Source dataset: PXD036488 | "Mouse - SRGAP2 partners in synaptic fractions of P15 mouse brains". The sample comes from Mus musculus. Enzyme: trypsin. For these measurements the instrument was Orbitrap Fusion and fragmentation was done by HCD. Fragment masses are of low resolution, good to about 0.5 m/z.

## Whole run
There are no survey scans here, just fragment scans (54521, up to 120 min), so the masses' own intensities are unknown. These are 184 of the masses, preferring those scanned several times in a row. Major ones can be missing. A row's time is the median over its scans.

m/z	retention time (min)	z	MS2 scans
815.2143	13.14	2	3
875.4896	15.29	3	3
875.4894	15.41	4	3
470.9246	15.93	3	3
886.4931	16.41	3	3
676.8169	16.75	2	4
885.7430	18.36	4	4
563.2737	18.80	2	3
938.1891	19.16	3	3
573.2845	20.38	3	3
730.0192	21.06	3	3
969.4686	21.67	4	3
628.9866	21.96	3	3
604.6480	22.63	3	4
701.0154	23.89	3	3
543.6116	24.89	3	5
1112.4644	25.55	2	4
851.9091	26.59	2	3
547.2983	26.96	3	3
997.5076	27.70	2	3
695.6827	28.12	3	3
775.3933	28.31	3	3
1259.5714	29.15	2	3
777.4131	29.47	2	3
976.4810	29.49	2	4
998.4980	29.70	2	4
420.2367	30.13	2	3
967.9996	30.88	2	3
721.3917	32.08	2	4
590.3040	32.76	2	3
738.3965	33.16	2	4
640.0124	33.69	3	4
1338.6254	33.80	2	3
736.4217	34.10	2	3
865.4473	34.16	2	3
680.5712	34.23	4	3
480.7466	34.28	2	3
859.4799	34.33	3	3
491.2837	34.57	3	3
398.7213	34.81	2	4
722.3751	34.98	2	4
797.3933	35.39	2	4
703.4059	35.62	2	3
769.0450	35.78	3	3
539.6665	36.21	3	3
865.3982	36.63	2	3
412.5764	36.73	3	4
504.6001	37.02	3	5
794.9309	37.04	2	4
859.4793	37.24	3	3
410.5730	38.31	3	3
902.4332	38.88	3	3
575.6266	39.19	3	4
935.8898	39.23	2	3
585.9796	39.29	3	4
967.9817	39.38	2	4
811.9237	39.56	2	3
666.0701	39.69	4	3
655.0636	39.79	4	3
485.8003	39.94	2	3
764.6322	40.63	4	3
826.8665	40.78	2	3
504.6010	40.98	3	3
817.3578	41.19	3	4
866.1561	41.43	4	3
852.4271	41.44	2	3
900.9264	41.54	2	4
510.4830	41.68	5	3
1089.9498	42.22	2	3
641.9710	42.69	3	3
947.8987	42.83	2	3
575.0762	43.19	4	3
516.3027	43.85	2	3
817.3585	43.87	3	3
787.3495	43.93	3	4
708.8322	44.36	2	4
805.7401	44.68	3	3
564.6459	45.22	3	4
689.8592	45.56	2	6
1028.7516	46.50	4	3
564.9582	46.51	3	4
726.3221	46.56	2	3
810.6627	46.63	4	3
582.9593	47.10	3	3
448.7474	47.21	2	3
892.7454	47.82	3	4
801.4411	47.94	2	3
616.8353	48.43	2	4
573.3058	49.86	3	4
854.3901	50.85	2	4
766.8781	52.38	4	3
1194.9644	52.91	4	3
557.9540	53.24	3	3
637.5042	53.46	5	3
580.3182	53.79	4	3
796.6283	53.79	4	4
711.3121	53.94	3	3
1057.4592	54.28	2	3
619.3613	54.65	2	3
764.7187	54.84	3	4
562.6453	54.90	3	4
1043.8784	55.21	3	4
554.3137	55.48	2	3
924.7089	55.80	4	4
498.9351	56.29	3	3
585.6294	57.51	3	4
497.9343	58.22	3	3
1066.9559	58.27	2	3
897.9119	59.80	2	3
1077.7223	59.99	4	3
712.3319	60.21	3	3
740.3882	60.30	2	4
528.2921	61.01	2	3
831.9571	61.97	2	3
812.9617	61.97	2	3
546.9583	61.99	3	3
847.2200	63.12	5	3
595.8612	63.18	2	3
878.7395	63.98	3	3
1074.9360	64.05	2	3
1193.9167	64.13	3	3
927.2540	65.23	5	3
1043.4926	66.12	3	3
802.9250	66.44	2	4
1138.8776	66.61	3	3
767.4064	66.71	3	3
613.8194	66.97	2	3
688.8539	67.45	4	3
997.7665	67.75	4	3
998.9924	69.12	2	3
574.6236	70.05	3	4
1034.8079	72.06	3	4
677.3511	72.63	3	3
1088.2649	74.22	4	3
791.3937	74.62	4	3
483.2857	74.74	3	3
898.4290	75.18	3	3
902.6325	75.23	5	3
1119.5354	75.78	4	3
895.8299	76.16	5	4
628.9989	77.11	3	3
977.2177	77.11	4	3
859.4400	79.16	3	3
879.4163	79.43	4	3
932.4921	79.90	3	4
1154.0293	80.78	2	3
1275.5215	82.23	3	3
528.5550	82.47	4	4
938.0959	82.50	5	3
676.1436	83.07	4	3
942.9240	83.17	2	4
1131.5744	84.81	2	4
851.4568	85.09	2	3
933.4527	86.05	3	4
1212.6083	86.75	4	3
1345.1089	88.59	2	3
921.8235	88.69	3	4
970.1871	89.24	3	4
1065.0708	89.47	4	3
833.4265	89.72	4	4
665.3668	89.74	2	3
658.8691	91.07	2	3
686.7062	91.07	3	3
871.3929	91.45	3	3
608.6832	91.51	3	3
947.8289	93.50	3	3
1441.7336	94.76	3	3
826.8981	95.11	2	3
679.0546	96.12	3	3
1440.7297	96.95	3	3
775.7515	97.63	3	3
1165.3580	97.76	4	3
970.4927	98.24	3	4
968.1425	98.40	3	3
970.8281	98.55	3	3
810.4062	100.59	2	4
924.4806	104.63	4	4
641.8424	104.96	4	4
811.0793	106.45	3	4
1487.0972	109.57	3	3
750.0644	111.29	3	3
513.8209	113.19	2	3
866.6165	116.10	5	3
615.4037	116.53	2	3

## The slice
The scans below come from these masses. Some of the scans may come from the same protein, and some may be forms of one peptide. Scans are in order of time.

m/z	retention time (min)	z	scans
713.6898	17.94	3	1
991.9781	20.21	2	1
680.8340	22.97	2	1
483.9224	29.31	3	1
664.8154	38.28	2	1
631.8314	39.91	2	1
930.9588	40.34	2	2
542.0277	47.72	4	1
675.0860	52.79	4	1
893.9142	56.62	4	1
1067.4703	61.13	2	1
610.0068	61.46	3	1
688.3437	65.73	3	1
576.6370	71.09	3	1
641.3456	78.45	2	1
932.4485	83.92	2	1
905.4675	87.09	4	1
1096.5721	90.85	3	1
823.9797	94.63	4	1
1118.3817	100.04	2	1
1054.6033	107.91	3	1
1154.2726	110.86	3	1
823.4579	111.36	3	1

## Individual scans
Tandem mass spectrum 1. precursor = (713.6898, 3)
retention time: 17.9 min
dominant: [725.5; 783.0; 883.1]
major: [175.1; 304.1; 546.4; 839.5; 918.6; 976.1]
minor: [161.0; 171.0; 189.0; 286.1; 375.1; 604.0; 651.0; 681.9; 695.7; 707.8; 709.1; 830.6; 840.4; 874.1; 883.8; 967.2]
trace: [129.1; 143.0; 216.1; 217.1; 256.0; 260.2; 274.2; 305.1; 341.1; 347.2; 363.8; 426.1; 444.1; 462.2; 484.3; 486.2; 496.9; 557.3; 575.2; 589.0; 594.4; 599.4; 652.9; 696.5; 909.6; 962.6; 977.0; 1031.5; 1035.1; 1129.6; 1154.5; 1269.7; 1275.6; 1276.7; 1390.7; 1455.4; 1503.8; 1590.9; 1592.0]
Assignment: STDASLDSGVDVHEARPARR [high, 99%]
Marked peaks:
161.0	a2
171.0	b2-H2O
175.1	y1
189.0	b2
286.1	b3-H2O
304.1	b3
347.2	a4
363.8	y6++
375.1	b4
444.1	b5-H2O
462.2	b5
496.9	y8++
546.4	y9++
557.3	b6-H2O
575.2	b6
589.0	y16+++
604.0	y10++
651.0	y18+++
681.9	y12++
725.5	y13++
783.0	y14++
830.6	y15-H2O++
839.5	y15++
874.1	y16-H2O++
883.1	y16++
909.6	y17-H2O++
918.6	y17++
967.2	y18-H2O++
976.1	y18++

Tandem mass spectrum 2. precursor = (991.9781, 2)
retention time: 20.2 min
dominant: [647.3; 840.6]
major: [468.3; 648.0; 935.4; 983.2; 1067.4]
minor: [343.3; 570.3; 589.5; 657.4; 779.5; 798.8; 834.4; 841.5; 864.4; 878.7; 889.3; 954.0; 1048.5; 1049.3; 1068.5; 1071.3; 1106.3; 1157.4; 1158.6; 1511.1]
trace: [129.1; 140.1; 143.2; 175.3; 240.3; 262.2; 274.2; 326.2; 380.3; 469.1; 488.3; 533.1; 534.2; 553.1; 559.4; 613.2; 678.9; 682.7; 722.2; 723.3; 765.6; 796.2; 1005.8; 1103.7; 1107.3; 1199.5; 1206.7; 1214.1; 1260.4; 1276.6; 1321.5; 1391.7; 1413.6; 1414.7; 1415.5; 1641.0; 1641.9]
Compared with scan 1, this peptide measures about 156.11 Da lighter. The peaks in common include scan 1's y1. Shifted by that mass, divided by the ion's charge: scan 1's y13++ to 647.3 (y12++ here), y17++ to 840.6 (y16++ here).
Assignment: STDASLDSGVDVHEARPAR [fairly high, 90%]
Marked peaks:
175.3	y1
326.2	y3-NH3
343.3	y3
570.3	y5
647.3	y12++
834.4	b9
840.6	y16++
935.4	y8
983.2	precursor-H2O++
1048.5	b11
1049.3	b11 isotope
1206.7	y11
1391.7	y13-NH3
1413.6	b14
1414.7	b14 isotope

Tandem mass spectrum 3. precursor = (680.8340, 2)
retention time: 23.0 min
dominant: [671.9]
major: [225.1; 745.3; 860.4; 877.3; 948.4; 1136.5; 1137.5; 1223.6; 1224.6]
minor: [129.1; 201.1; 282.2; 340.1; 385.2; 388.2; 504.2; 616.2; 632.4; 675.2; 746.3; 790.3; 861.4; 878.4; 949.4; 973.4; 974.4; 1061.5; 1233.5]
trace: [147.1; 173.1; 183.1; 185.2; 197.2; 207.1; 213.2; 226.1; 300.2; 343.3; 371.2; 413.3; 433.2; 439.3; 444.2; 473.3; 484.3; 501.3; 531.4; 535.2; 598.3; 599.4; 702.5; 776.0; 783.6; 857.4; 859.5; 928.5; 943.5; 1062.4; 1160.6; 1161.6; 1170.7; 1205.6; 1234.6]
Assignment: HSYIDLQAGSGGR [high, 99%]
Marked peaks:
197.2	a2
207.1	b2-H2O
225.1	b2
388.2	b3
433.2	y5
473.3	a4
501.3	b4
504.2	y6
598.3	b5-H2O
616.2	b5
632.4	y7
671.9	precursor-H2O++
745.3	y8
746.3	y8 isotope
857.4	b7
860.4	y9
861.4	y9 isotope
928.5	b8
973.4	y10
974.4	y10 isotope
1136.5	y11
1137.5	y11 isotope
1205.6	y12-H2O
1223.6	y12
1224.6	y12 isotope

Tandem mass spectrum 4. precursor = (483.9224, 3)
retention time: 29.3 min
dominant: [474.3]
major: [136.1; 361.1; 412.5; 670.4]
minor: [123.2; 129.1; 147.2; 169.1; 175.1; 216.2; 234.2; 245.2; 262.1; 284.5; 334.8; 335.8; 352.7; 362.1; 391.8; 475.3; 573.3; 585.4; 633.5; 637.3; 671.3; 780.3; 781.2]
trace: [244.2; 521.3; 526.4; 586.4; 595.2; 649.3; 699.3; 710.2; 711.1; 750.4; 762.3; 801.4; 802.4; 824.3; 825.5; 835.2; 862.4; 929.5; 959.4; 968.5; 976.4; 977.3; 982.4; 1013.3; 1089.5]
Assignment: GGYDQKMPVIVSR [high, 99%]
Marked peaks:
136.1	immonium Y
175.1	y1
244.2	y2-H2O
245.2	y2-NH3
262.1	y2
361.1	y3
362.1	y3 isotope
391.8	y10+++
474.3	y4
475.3	y4 isotope
521.3	b5
573.3	y5
595.2	b11++
649.3	b6
670.4	y6
671.3	y6 isotope
762.3	b7-H2O
780.3	b7
781.2	b7 isotope
801.4	y7
802.4	y7 isotope
929.5	y8
959.4	b9-NH3
976.4	b9
977.3	b9 isotope
1089.5	b10

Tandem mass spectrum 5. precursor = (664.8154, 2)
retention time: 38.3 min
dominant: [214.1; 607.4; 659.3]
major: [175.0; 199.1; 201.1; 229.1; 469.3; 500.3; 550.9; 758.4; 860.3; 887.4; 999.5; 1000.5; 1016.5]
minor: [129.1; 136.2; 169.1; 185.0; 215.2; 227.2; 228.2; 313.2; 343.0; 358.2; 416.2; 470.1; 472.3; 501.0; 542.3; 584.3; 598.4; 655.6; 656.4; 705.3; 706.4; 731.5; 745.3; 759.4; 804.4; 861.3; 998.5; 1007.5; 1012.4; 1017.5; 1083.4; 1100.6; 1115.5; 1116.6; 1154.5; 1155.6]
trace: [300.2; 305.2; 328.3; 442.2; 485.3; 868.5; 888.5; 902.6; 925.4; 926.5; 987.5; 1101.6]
Assignment: DLASSRDDFFR [high, 99%]
Marked peaks:
175.0	y1
201.1	a2
229.1	b2
300.2	b3
305.2	y2-NH3
469.3	y3
470.1	y3 isotope
550.9	y9++
584.3	y4
607.4	y10++
655.6	precursor-H2O++
745.3	b7
860.3	b8
861.3	b8 isotope
925.4	y7-NH3
1007.5	b9
1012.4	y8-NH3
1083.4	y9-NH3
1100.6	y9
1101.6	y9 isotope
1154.5	b10
1155.6	b10 isotope

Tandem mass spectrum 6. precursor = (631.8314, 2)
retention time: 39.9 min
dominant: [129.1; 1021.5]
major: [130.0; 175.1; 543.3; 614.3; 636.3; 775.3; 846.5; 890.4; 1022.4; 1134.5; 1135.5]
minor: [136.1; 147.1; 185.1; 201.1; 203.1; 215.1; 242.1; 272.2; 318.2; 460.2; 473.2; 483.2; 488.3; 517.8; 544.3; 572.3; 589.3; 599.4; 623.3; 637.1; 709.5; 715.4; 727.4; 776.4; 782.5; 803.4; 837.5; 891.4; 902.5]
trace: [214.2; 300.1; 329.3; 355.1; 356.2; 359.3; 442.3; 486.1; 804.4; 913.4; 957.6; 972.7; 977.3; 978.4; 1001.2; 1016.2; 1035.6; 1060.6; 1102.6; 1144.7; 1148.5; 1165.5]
Assignment: KLMDWEVVSR [high, 99%]
Marked peaks:
175.1	y1
214.2	a2
242.1	b2
355.1	b3-H2O
356.2	b3-NH3
442.3	y4-H2O
460.2	y4 or a4
488.3	b4
589.3	y5
775.3	y6
776.4	y6 isotope
803.4	b6
804.4	b6 isotope
890.4	y7
891.4	y7 isotope
902.5	b7
1021.5	y8
1022.4	y8 isotope
1060.6	a9
1134.5	y9
1135.5	y9 isotope

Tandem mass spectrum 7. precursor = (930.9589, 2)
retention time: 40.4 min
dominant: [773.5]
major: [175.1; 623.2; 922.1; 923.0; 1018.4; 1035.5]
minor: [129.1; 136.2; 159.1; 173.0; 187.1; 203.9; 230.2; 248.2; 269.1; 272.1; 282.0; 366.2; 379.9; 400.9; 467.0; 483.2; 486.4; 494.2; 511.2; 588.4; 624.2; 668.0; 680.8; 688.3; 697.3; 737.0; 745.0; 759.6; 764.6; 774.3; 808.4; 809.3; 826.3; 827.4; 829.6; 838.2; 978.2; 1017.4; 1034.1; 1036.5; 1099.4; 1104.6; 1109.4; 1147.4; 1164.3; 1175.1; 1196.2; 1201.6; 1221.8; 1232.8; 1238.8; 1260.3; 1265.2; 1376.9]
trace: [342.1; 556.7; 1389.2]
Assignment: SVEGPGGLEPSLDEYRR [high, 99%]
Marked peaks:
159.1	a2
175.1	y1
187.1	b2
494.2	y3
623.2	y4
624.2	y4 isotope
668.0	y11++
697.3	b8
745.0	y13++
773.5	y14++
808.4	b9-H2O
826.3	b9
827.4	b9 isotope
922.1	precursor-H2O++
1017.4	y8-H2O
1018.4	y8-NH3
1035.5	y8
1036.5	y8 isotope

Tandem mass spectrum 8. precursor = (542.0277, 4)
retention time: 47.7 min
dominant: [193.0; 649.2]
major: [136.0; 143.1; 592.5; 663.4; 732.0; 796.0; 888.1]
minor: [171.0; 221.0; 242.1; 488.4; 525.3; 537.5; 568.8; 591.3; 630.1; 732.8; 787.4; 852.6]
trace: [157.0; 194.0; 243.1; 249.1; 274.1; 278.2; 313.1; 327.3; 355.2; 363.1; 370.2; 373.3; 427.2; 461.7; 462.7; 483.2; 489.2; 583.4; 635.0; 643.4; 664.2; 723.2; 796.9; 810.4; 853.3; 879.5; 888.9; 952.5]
Assignment: GYGIALQHGSPYRDLFSQR [high, 99%]
Marked peaks:
136.0	immonium Y
157.0	y1-H2O
193.0	a2
221.0	b2
278.2	b3
488.4	y12+++
537.5	y4
568.8	y14+++
591.3	y9++
592.5	y15+++
630.1	y16+++
635.0	y10++
649.2	y17+++
663.4	y11++
732.0	y12++
796.0	y13++
852.6	y14++
888.1	y15++

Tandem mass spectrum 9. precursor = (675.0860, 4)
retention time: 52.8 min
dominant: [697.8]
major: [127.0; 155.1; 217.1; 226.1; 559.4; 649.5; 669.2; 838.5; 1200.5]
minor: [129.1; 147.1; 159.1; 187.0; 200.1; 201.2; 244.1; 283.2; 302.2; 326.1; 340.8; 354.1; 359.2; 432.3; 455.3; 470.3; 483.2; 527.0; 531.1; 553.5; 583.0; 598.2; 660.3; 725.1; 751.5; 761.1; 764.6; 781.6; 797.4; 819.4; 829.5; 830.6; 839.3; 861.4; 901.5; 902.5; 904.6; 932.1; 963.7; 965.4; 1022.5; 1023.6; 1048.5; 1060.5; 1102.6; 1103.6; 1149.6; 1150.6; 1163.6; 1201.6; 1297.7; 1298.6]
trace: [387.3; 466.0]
Assignment: GPAGAAAFLHEPPSPPPSFDHYLGHK [high, 99%]
Marked peaks:
127.0	a2
129.1	y1-H2O
147.1	y1
155.1	b2
226.1	b3
283.2	b4
354.1	b5
559.4	y15+++
649.5	y11++
697.8	y12++
829.5	y15-H2O++
838.5	y15++
963.7	b20-H2O++
1022.5	b11
1023.6	b11 isotope
1103.6	y9
1200.5	y10
1201.6	y10 isotope
1297.7	y11
1298.6	y11 isotope

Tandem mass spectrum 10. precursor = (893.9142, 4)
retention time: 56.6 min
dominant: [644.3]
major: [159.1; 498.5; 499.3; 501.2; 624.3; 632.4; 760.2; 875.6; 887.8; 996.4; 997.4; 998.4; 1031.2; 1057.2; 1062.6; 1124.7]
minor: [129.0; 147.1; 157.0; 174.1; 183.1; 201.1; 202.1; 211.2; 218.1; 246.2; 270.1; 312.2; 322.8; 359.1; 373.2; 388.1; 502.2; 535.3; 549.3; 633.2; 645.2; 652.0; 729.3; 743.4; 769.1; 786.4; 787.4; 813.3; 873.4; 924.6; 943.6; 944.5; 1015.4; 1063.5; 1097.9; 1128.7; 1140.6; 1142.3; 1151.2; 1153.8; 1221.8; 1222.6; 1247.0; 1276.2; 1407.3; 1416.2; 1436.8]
Assignment: NSWNQIHFSNSQQDLVTHTNESFDVPSSPEK [high, 99%]
Marked peaks:
129.0	y1-H2O
147.1	y1
159.1	immonium W
174.1	a2
202.1	b2
322.8	y6++
373.2	y3
388.1	b3
644.3	y6
645.2	y6 isotope
743.4	y7 or b6
786.4	b13++
787.4	y14++
887.8	y16++
1062.6	y28+++
1124.7	y29+++
1153.8	y30+++
1436.8	y13

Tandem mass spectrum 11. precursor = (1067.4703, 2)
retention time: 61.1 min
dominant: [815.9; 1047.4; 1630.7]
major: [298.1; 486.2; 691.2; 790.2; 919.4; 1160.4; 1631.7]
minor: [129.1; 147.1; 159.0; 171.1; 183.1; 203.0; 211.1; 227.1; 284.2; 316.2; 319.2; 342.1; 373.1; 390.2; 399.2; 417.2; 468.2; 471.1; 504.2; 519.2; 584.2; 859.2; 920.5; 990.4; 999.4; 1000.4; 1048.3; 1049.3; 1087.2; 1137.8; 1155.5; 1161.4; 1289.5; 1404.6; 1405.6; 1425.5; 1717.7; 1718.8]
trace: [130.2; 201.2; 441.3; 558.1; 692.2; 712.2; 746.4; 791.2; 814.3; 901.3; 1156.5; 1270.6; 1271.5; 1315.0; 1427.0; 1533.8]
Assignment: DSLTSPEDELGAEVGDEAGDK [high, 99%]
Marked peaks:
129.1	y1-H2O
147.1	y1
203.0	b2
298.1	b3-H2O
316.2	b3
319.2	y3
373.1	y4-NH3
390.2	y4
399.2	b4-H2O
417.2	b4
486.2	b5-H2O
504.2	b5
519.2	y5
584.2	b6-NH3
691.2	y7
692.2	y7 isotope
712.2	b7-H2O
790.2	y8
791.2	y8 isotope
815.9	y16++
859.2	y17++
901.3	y9-H2O
919.4	y9
920.5	y9 isotope
990.4	y10
1047.4	y11
1048.3	y11 isotope
1160.4	y12
1161.4	y12 isotope
1289.5	y13
1404.6	y14
1405.6	y14 isotope
1425.5	b14-H2O
1630.7	y16
1631.7	y16 isotope
1717.7	y17
1718.8	y17 isotope

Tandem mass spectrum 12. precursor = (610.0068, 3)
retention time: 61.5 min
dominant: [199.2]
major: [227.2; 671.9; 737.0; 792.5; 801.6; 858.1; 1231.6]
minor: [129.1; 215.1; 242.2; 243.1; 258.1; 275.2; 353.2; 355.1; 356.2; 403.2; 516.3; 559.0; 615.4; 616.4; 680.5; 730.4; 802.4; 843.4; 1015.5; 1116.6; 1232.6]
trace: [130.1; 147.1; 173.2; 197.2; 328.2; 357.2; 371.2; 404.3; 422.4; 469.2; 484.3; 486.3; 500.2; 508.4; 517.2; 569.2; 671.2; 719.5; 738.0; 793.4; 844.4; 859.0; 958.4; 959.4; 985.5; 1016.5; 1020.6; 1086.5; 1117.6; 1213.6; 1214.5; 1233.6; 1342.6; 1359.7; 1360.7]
Assignment: ILELQDTGDLDVLKQK [high, 99%]
Marked peaks:
129.1	y1-H2O
147.1	y1
199.2	a2
227.2	b2
258.1	y2-NH3
275.2	y2
328.2	a3
356.2	b3
357.2	b3 isotope
403.2	y3
404.3	y3 isotope
422.4	y7++
469.2	b4
484.3	b9-H2O++
508.4	y9++
516.3	y4
517.2	y4 isotope
559.0	y10++
615.4	y5
616.4	y11++
680.5	y12++
730.4	y6
737.0	y13++
792.5	y14-H2O++
801.6	y14++
843.4	y7
844.4	y7 isotope
858.1	y15++
958.4	y8
959.4	y8 isotope
985.5	b9
1015.5	y9
1016.5	y9 isotope
1116.6	y10
1117.6	y10 isotope
1231.6	y11
1232.6	y11 isotope
1359.7	y12
1360.7	y12 isotope

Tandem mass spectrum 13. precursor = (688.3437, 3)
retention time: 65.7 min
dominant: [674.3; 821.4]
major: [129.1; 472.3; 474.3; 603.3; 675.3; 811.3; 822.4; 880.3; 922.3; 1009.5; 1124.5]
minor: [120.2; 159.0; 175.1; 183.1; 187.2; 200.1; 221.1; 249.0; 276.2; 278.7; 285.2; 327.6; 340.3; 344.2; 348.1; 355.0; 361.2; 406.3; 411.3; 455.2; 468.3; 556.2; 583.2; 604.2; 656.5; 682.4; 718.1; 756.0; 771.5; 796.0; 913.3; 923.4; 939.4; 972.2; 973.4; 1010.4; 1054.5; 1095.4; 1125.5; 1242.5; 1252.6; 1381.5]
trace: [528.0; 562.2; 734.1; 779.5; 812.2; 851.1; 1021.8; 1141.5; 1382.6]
Assignment: AKGTNPLEQDSTFAELWR [high, 99%]
Marked peaks:
129.1	b3++
159.0	immonium W
175.1	y1
183.1	b2-NH3
200.1	b2
285.2	b6++
340.3	b4-H2O
361.2	y2
406.3	b8++
411.3	y6++
455.2	b5-NH3
472.3	b5
474.3	y3
528.0	b10++
603.3	y4
604.2	y4 isotope
674.3	y5
675.3	y5 isotope
682.4	b7
811.3	b8
812.2	b8 isotope
821.4	y6
822.4	y6 isotope
922.3	y7
923.4	y7 isotope
939.4	b9
1009.5	y8
1010.4	y8 isotope
1054.5	b10
1124.5	y9
1125.5	y9 isotope
1141.5	b11
1242.5	b12
1252.6	y10
1381.5	y11
1382.6	y11 isotope

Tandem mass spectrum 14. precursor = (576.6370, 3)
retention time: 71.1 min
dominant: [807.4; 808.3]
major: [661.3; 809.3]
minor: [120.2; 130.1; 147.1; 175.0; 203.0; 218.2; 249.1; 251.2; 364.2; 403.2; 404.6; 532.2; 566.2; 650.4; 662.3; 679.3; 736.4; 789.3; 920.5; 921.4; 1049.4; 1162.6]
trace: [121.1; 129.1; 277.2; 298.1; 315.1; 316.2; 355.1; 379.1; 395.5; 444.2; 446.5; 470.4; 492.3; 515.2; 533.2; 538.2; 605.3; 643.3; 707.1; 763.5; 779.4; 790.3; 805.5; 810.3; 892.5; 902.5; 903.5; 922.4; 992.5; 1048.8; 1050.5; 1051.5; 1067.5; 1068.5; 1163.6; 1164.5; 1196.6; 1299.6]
Assignment: DSIIHIGAIFEENAAK [high, 99%]
Marked peaks:
120.2	immonium F
129.1	y1-H2O
130.1	y1-NH3
147.1	y1
175.0	a2
203.0	b2
218.2	y2
298.1	b3-H2O
316.2	b3
403.2	y4
404.6	b8++ or y7++
515.2	y5-NH3
532.2	y5
533.2	y5 isotope
566.2	b5
643.3	y6-H2O
650.4	y12++
661.3	y6
662.3	y6 isotope
679.3	b6
707.1	y13++
736.4	b7
763.5	y14++
789.3	b8-H2O
807.4	b8 or y15++
808.3	y7
809.3	y7 isotope
902.5	b9-H2O
903.5	b9-H2O isotope
920.5	b9
992.5	y9
1049.4	y10
1050.5	y10 isotope
1067.5	b10
1068.5	b10 isotope
1162.6	y11
1163.6	y11 isotope
1196.6	b11
1299.6	y12

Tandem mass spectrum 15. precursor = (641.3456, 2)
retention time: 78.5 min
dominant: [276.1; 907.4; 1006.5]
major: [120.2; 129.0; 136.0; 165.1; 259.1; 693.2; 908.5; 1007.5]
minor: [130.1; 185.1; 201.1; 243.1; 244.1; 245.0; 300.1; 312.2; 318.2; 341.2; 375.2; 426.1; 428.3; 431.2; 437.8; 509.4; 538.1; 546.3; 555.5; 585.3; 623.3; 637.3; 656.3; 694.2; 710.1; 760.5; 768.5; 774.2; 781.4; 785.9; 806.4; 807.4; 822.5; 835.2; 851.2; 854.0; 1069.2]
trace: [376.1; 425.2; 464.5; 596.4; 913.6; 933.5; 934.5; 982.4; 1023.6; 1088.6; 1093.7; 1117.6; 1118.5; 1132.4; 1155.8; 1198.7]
Assignment: FQVTIFDLGGGK [high, 99%]
Marked peaks:
129.0	y1-H2O
243.1	y3-H2O
244.1	y3-NH3
259.1	b2-NH3
276.1	b2
300.1	y4-H2O
318.2	y4
375.2	b3
431.2	y5
546.3	y6
693.2	y7
694.2	y7 isotope
806.4	y8
907.4	y9
908.5	y9 isotope
1006.5	y10
1007.5	y10 isotope
1117.6	y11-NH3 or b11-H2O

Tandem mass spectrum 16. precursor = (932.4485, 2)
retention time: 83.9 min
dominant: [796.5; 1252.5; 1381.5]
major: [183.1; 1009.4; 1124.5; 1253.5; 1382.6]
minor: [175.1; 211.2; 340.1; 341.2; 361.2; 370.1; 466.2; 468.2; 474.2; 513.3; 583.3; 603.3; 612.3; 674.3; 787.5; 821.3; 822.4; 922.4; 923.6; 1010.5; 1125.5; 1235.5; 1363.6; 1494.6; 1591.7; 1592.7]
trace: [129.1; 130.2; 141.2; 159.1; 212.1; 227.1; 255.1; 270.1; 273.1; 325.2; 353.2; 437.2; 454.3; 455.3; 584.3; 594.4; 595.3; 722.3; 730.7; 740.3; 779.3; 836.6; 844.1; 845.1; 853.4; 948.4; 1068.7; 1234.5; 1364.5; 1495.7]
Against scan 13, the neutral mass is about 199.13 Da lighter. Shared peaks include that scan's y4, y5, y6, y7, y8, y9, y10 and y11. Moved by the same mass: scan 13's b5 to 273.1 (b3 here), b8 to 612.3 (b6 here), b9 to 740.3 (b7 here).
Assignment: GTNPLEQDSTFAELWR [high, 99%]
Marked peaks:
175.1	y1
255.1	b3-H2O
273.1	b3
353.2	b4-NH3
361.2	y2
370.1	b4
455.3	a5
466.2	b5-NH3
474.2	y3
594.4	b6-H2O
595.3	b6-NH3
603.3	y4
612.3	b6
674.3	y5
722.3	b7-H2O
740.3	b7
787.5	y13-H2O++
796.5	y13++
821.3	y6
822.4	y6 isotope
853.4	y14++
922.4	y7
1009.4	y8
1010.5	y8 isotope
1124.5	y9
1125.5	y9 isotope
1234.5	y10-H2O
1235.5	y10-NH3
1252.5	y10
1253.5	y10 isotope
1363.6	y11-H2O
1381.5	y11
1382.6	y11 isotope
1494.6	y12
1495.7	y12 isotope
1591.7	y13
1592.7	y13 isotope

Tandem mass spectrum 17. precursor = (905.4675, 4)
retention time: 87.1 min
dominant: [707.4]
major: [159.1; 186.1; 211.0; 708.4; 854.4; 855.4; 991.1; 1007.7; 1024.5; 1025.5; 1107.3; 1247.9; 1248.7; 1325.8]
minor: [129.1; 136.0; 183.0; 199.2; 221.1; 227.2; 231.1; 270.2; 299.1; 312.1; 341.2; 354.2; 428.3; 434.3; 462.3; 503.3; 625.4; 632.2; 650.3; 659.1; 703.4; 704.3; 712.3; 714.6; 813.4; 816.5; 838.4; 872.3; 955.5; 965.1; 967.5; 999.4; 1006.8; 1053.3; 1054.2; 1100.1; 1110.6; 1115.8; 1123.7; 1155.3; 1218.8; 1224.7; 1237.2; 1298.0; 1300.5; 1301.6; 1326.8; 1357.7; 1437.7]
Assignment: GQIINVLNKEDPDWWKGEVSGQVGLFPSNYVK via the M+2 peak [fairly high, 85%]; another sequence or form [very low, 15%]
Marked peaks:
129.1	y1-H2O
136.0	immonium Y
159.1	immonium W
186.1	b2
299.1	b3
354.2	y6++
625.4	b6
707.4	y6
708.4	y6 isotope
854.4	y7
855.4	y7 isotope
967.5	y8
1024.5	y9
1053.3	b18-H2O++
1107.3	y29+++
1123.7	y10
1155.3	b20++
1224.7	b11
1247.9	b22++
1325.8	b24++

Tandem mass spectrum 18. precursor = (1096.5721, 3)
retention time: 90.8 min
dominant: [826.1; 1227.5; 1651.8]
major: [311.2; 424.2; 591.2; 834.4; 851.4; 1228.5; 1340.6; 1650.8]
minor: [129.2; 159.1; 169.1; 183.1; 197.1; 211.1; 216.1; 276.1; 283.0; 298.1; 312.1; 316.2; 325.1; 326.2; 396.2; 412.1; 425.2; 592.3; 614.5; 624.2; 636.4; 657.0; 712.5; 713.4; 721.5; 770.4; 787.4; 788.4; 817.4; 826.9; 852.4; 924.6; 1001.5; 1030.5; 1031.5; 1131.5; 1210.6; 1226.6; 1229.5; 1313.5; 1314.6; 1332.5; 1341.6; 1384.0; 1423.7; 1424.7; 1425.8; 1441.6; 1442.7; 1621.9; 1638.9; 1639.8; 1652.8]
Assignment: QSPVKTPIPMSFQPVPGGVLPEALDTSHGTSI [fairly high, 90%]
Marked peaks:
216.1	b2
412.1	b4
614.5	y12++
624.2	b6-NH3
721.5	b13++
770.4	b14++
817.4	y8
826.1	y17++
834.4	b8-NH3
851.4	b8
1001.5	y10
1031.5	b20++
1227.5	y12
1228.5	y12 isotope
1313.5	b12
1340.6	y13
1341.6	y13 isotope
1423.7	b13-H2O
1424.7	b13-NH3
1425.8	b13-NH3 isotope
1441.6	b13
1442.7	b13 isotope
1650.8	y17

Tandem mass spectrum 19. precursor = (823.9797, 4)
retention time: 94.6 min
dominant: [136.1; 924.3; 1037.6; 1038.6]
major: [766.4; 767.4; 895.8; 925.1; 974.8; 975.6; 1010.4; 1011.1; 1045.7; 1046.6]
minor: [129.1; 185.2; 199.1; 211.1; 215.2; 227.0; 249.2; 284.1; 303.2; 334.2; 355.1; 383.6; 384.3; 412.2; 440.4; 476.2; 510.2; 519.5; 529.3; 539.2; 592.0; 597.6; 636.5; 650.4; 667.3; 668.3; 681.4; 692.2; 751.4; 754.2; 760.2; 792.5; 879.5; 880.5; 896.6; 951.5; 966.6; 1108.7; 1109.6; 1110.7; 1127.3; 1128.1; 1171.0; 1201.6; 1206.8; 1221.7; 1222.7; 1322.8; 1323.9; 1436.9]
Assignment: KPEIAQVIASYAATGPEQLTLAPGQLILIRK via the M+3 peak [fairly high, 85%]; KPEIAQ[Deamidated]VIASYAATGPEQLTLAPGQLILIRK via the M+2 peak [very low, 10%]
The extra dalton could be deamidation or an isotope peak.
Marked peaks, taking the likeliest candidate:
129.1	y1-H2O
136.1	immonium Y
303.2	y2
334.2	b6++
355.1	b3
383.6	b7++
440.4	b8++
519.5	b10++ or y9++
529.3	y4
539.2	b5
597.6	y16+++
636.5	b12++
667.3	b6
766.4	b7
879.5	b8
880.5	b8 isotope
895.8	y16++
924.3	y17++
974.8	y18++
1010.4	y19++
1037.6	y9 or b10
1045.7	y20++
1108.7	y10
1127.3	y21++ or b22++
1171.0	y22++
1221.7	y11
1322.8	y12
1323.9	y12 isotope

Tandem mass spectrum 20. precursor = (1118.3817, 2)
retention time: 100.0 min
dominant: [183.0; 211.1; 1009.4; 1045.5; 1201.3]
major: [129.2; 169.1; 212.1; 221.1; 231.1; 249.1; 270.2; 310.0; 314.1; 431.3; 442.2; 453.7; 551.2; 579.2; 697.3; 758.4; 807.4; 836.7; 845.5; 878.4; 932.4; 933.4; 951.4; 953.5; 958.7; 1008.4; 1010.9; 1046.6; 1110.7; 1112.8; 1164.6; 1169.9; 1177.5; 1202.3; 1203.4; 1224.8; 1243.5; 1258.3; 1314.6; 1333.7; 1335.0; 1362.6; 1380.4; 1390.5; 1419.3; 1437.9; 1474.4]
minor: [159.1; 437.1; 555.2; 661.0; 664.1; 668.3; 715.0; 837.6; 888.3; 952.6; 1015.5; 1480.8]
Assignment: no peptide assigned

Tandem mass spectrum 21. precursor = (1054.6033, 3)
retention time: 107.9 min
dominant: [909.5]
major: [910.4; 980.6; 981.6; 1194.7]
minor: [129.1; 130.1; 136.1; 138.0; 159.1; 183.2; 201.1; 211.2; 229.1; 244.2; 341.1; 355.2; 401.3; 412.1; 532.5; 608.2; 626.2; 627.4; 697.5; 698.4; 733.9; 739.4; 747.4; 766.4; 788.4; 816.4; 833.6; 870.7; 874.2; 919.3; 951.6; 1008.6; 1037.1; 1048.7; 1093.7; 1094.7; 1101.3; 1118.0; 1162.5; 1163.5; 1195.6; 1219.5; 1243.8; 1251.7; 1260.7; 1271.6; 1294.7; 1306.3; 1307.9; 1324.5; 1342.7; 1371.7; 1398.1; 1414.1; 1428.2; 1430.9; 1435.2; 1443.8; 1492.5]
Assignment: KPEIAQVIASYAATGPEQLTLAPGQLILIR [high, 99%]
Marked peaks:
136.1	immonium Y
201.1	y3++
355.2	b3
401.3	y3
766.4	b7
909.5	y8
910.4	y8 isotope
980.6	y9
1048.7	precursor-H2O+++
1093.7	y10
1094.7	y10 isotope
1194.7	y11
1195.6	y11 isotope
1271.6	b12
1307.9	y12
1342.7	b13
1443.8	b14

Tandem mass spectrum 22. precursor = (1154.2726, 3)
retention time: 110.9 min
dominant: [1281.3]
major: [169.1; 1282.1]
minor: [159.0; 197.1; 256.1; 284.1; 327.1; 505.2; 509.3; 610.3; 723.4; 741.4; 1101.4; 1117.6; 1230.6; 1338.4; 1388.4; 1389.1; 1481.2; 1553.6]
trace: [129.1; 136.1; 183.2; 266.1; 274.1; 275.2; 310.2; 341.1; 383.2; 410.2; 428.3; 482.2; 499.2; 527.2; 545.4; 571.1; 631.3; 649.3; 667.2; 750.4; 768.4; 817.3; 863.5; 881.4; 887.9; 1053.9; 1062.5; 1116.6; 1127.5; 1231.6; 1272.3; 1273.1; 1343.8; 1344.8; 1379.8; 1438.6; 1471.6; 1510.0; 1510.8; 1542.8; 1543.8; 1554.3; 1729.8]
Assignment: SAPVSGSVTIPVLFNESTMAQLNGELQALTEKK via the M+1 peak [medium, 75%]; SAPVSGSVTIPVLFN[Deamidated]ESTMAQLNGELQALTEKK [very low, 5%]; another sequence or form [very low, 20%]
The extra dalton could be deamidation or an isotope peak.
Marked peaks, taking the likeliest candidate:
129.1	y1-H2O
159.0	b2
169.1	b4-H2O++ or y4+++
256.1	b3
327.1	a4
482.2	b6-NH3
499.2	b6
505.2	y4
667.2	b8-H2O
768.4	b9-H2O
817.3	y7
881.4	b10-H2O
887.9	y16++
1101.4	y31+++
1116.6	y10
1117.6	y20-H2O++
1230.6	y11
1231.6	y11 isotope
1272.3	y23-H2O++
1281.3	y23++
1343.8	y12
1344.8	y12 isotope
1388.4	y25++
1481.2	y27++
1510.0	y28++
1542.8	y14
1543.8	y14 isotope
1553.6	y29++

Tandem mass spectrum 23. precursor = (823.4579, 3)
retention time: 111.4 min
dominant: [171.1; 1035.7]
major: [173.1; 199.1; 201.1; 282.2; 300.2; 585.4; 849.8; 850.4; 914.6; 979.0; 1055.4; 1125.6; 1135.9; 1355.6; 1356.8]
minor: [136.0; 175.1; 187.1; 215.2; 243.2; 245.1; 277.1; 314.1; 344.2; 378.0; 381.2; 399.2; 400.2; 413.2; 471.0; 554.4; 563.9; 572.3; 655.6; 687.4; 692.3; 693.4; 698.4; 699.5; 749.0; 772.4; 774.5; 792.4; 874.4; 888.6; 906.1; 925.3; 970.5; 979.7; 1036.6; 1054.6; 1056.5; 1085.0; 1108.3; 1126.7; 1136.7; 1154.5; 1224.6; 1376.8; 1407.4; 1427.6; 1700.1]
Assignment: VVTVLEEPFVMVAENILGQPKR [high, 99%]
Marked peaks:
171.1	a2
175.1	y1
199.1	b2
201.1	y3++
282.2	b3-H2O
300.2	b3
381.2	b4-H2O
399.2	b4
400.2	y3
585.4	y5
698.4	y6
699.5	y6 isotope
772.4	b14++
792.4	y14-H2O++
849.8	y15++
914.6	y16++
979.0	y17++
1035.7	y18++
1054.6	y9
1085.0	y19++
1125.6	y10
1126.7	y10 isotope
1135.9	y20++
1224.6	y11
1355.6	y12

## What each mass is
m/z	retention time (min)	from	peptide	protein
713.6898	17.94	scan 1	STDASLDSGVDVHEARPARR	Fam171a2
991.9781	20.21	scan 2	STDASLDSGVDVHEARPAR	Fam171a2
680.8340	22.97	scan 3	HSYIDLQAGSGGR	Fam171a2
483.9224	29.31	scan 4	GGYDQKMPVIVSR	Ptpn4
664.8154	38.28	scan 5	DLASSRDDFFR	Fam171a2
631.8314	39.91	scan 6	KLMDWEVVSR	Ptpn4
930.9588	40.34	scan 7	SVEGPGGLEPSLDEYRR	Fam171a2
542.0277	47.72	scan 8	GYGIALQHGSPYRDLFSQR	Grid1
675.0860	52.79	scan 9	GPAGAAAFLHEPPSPPPSFDHYLGHK	Fam171a2
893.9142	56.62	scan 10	NSWNQIHFSNSQQDLVTHTNESFDVPSSPEK	Ptpn4
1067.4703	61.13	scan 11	DSLTSPEDELGAEVGDEAGDK	Fam171a2
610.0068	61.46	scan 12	ILELQDTGDLDVLKQK	Grid1
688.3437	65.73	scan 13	AKGTNPLEQDSTFAELWR	Grid1
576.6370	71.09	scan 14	DSIIHIGAIFEENAAK	Grid1
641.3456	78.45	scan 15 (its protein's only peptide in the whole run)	FQVTIFDLGGGK	Arl13b (rests on one peptide)
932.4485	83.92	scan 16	GTNPLEQDSTFAELWR	Grid1
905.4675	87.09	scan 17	GQIINVLNKEDPDWWKGEVSGQVGLFPSNYVK via the M+2 peak	Itsn1
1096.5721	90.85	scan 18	QSPVKTPIPMSFQPVPGGVLPEALDTSHGTSI	Grid1
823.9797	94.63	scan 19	KPEIAQVIASYAATGPEQLTLAPGQLILIRK via the M+3 peak	Itsn1
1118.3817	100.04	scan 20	unknown	-
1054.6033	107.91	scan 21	KPEIAQVIASYAATGPEQLTLAPGQLILIR	Itsn1
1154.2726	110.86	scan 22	SAPVSGSVTIPVLFNESTMAQLNGELQALTEKK via the M+1 peak (uncertain)	Fam171a2
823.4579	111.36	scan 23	VVTVLEEPFVMVAENILGQPKR	Grid1

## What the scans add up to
- Scans 1, 2, 3, 5, 7, 9, 11 and 22: 8 peptides of Protein FAM171A2 (Fam171a2, A2A699). These scans cover residues 406-416, 445-487, 606-638, 665-697 and 784-804 of its 822 residues.
- Scans 4, 6 and 10: 3 peptides of Tyrosine-protein phosphatase non-receptor type 4 (Ptpn4, Q9WU22). These scans cover residues 366-375, 473-503 and 534-546 of its 926 residues.
- Scans 8, 12, 13, 14, 16, 18 and 23: 7 peptides of Glutamate receptor ionotropic, delta-1 (Grid1, Q61627). These scans cover residues 21-36, 441-462, 693-710, 769-803 and 978-1009 of its 1009 residues.
- Scans 17, 19 and 21: 3 peptides of Intersectin-1 (Itsn1, Q9Z0R4). These scans cover residues 1068-1098 and 1172-1203 of its 1714 residues.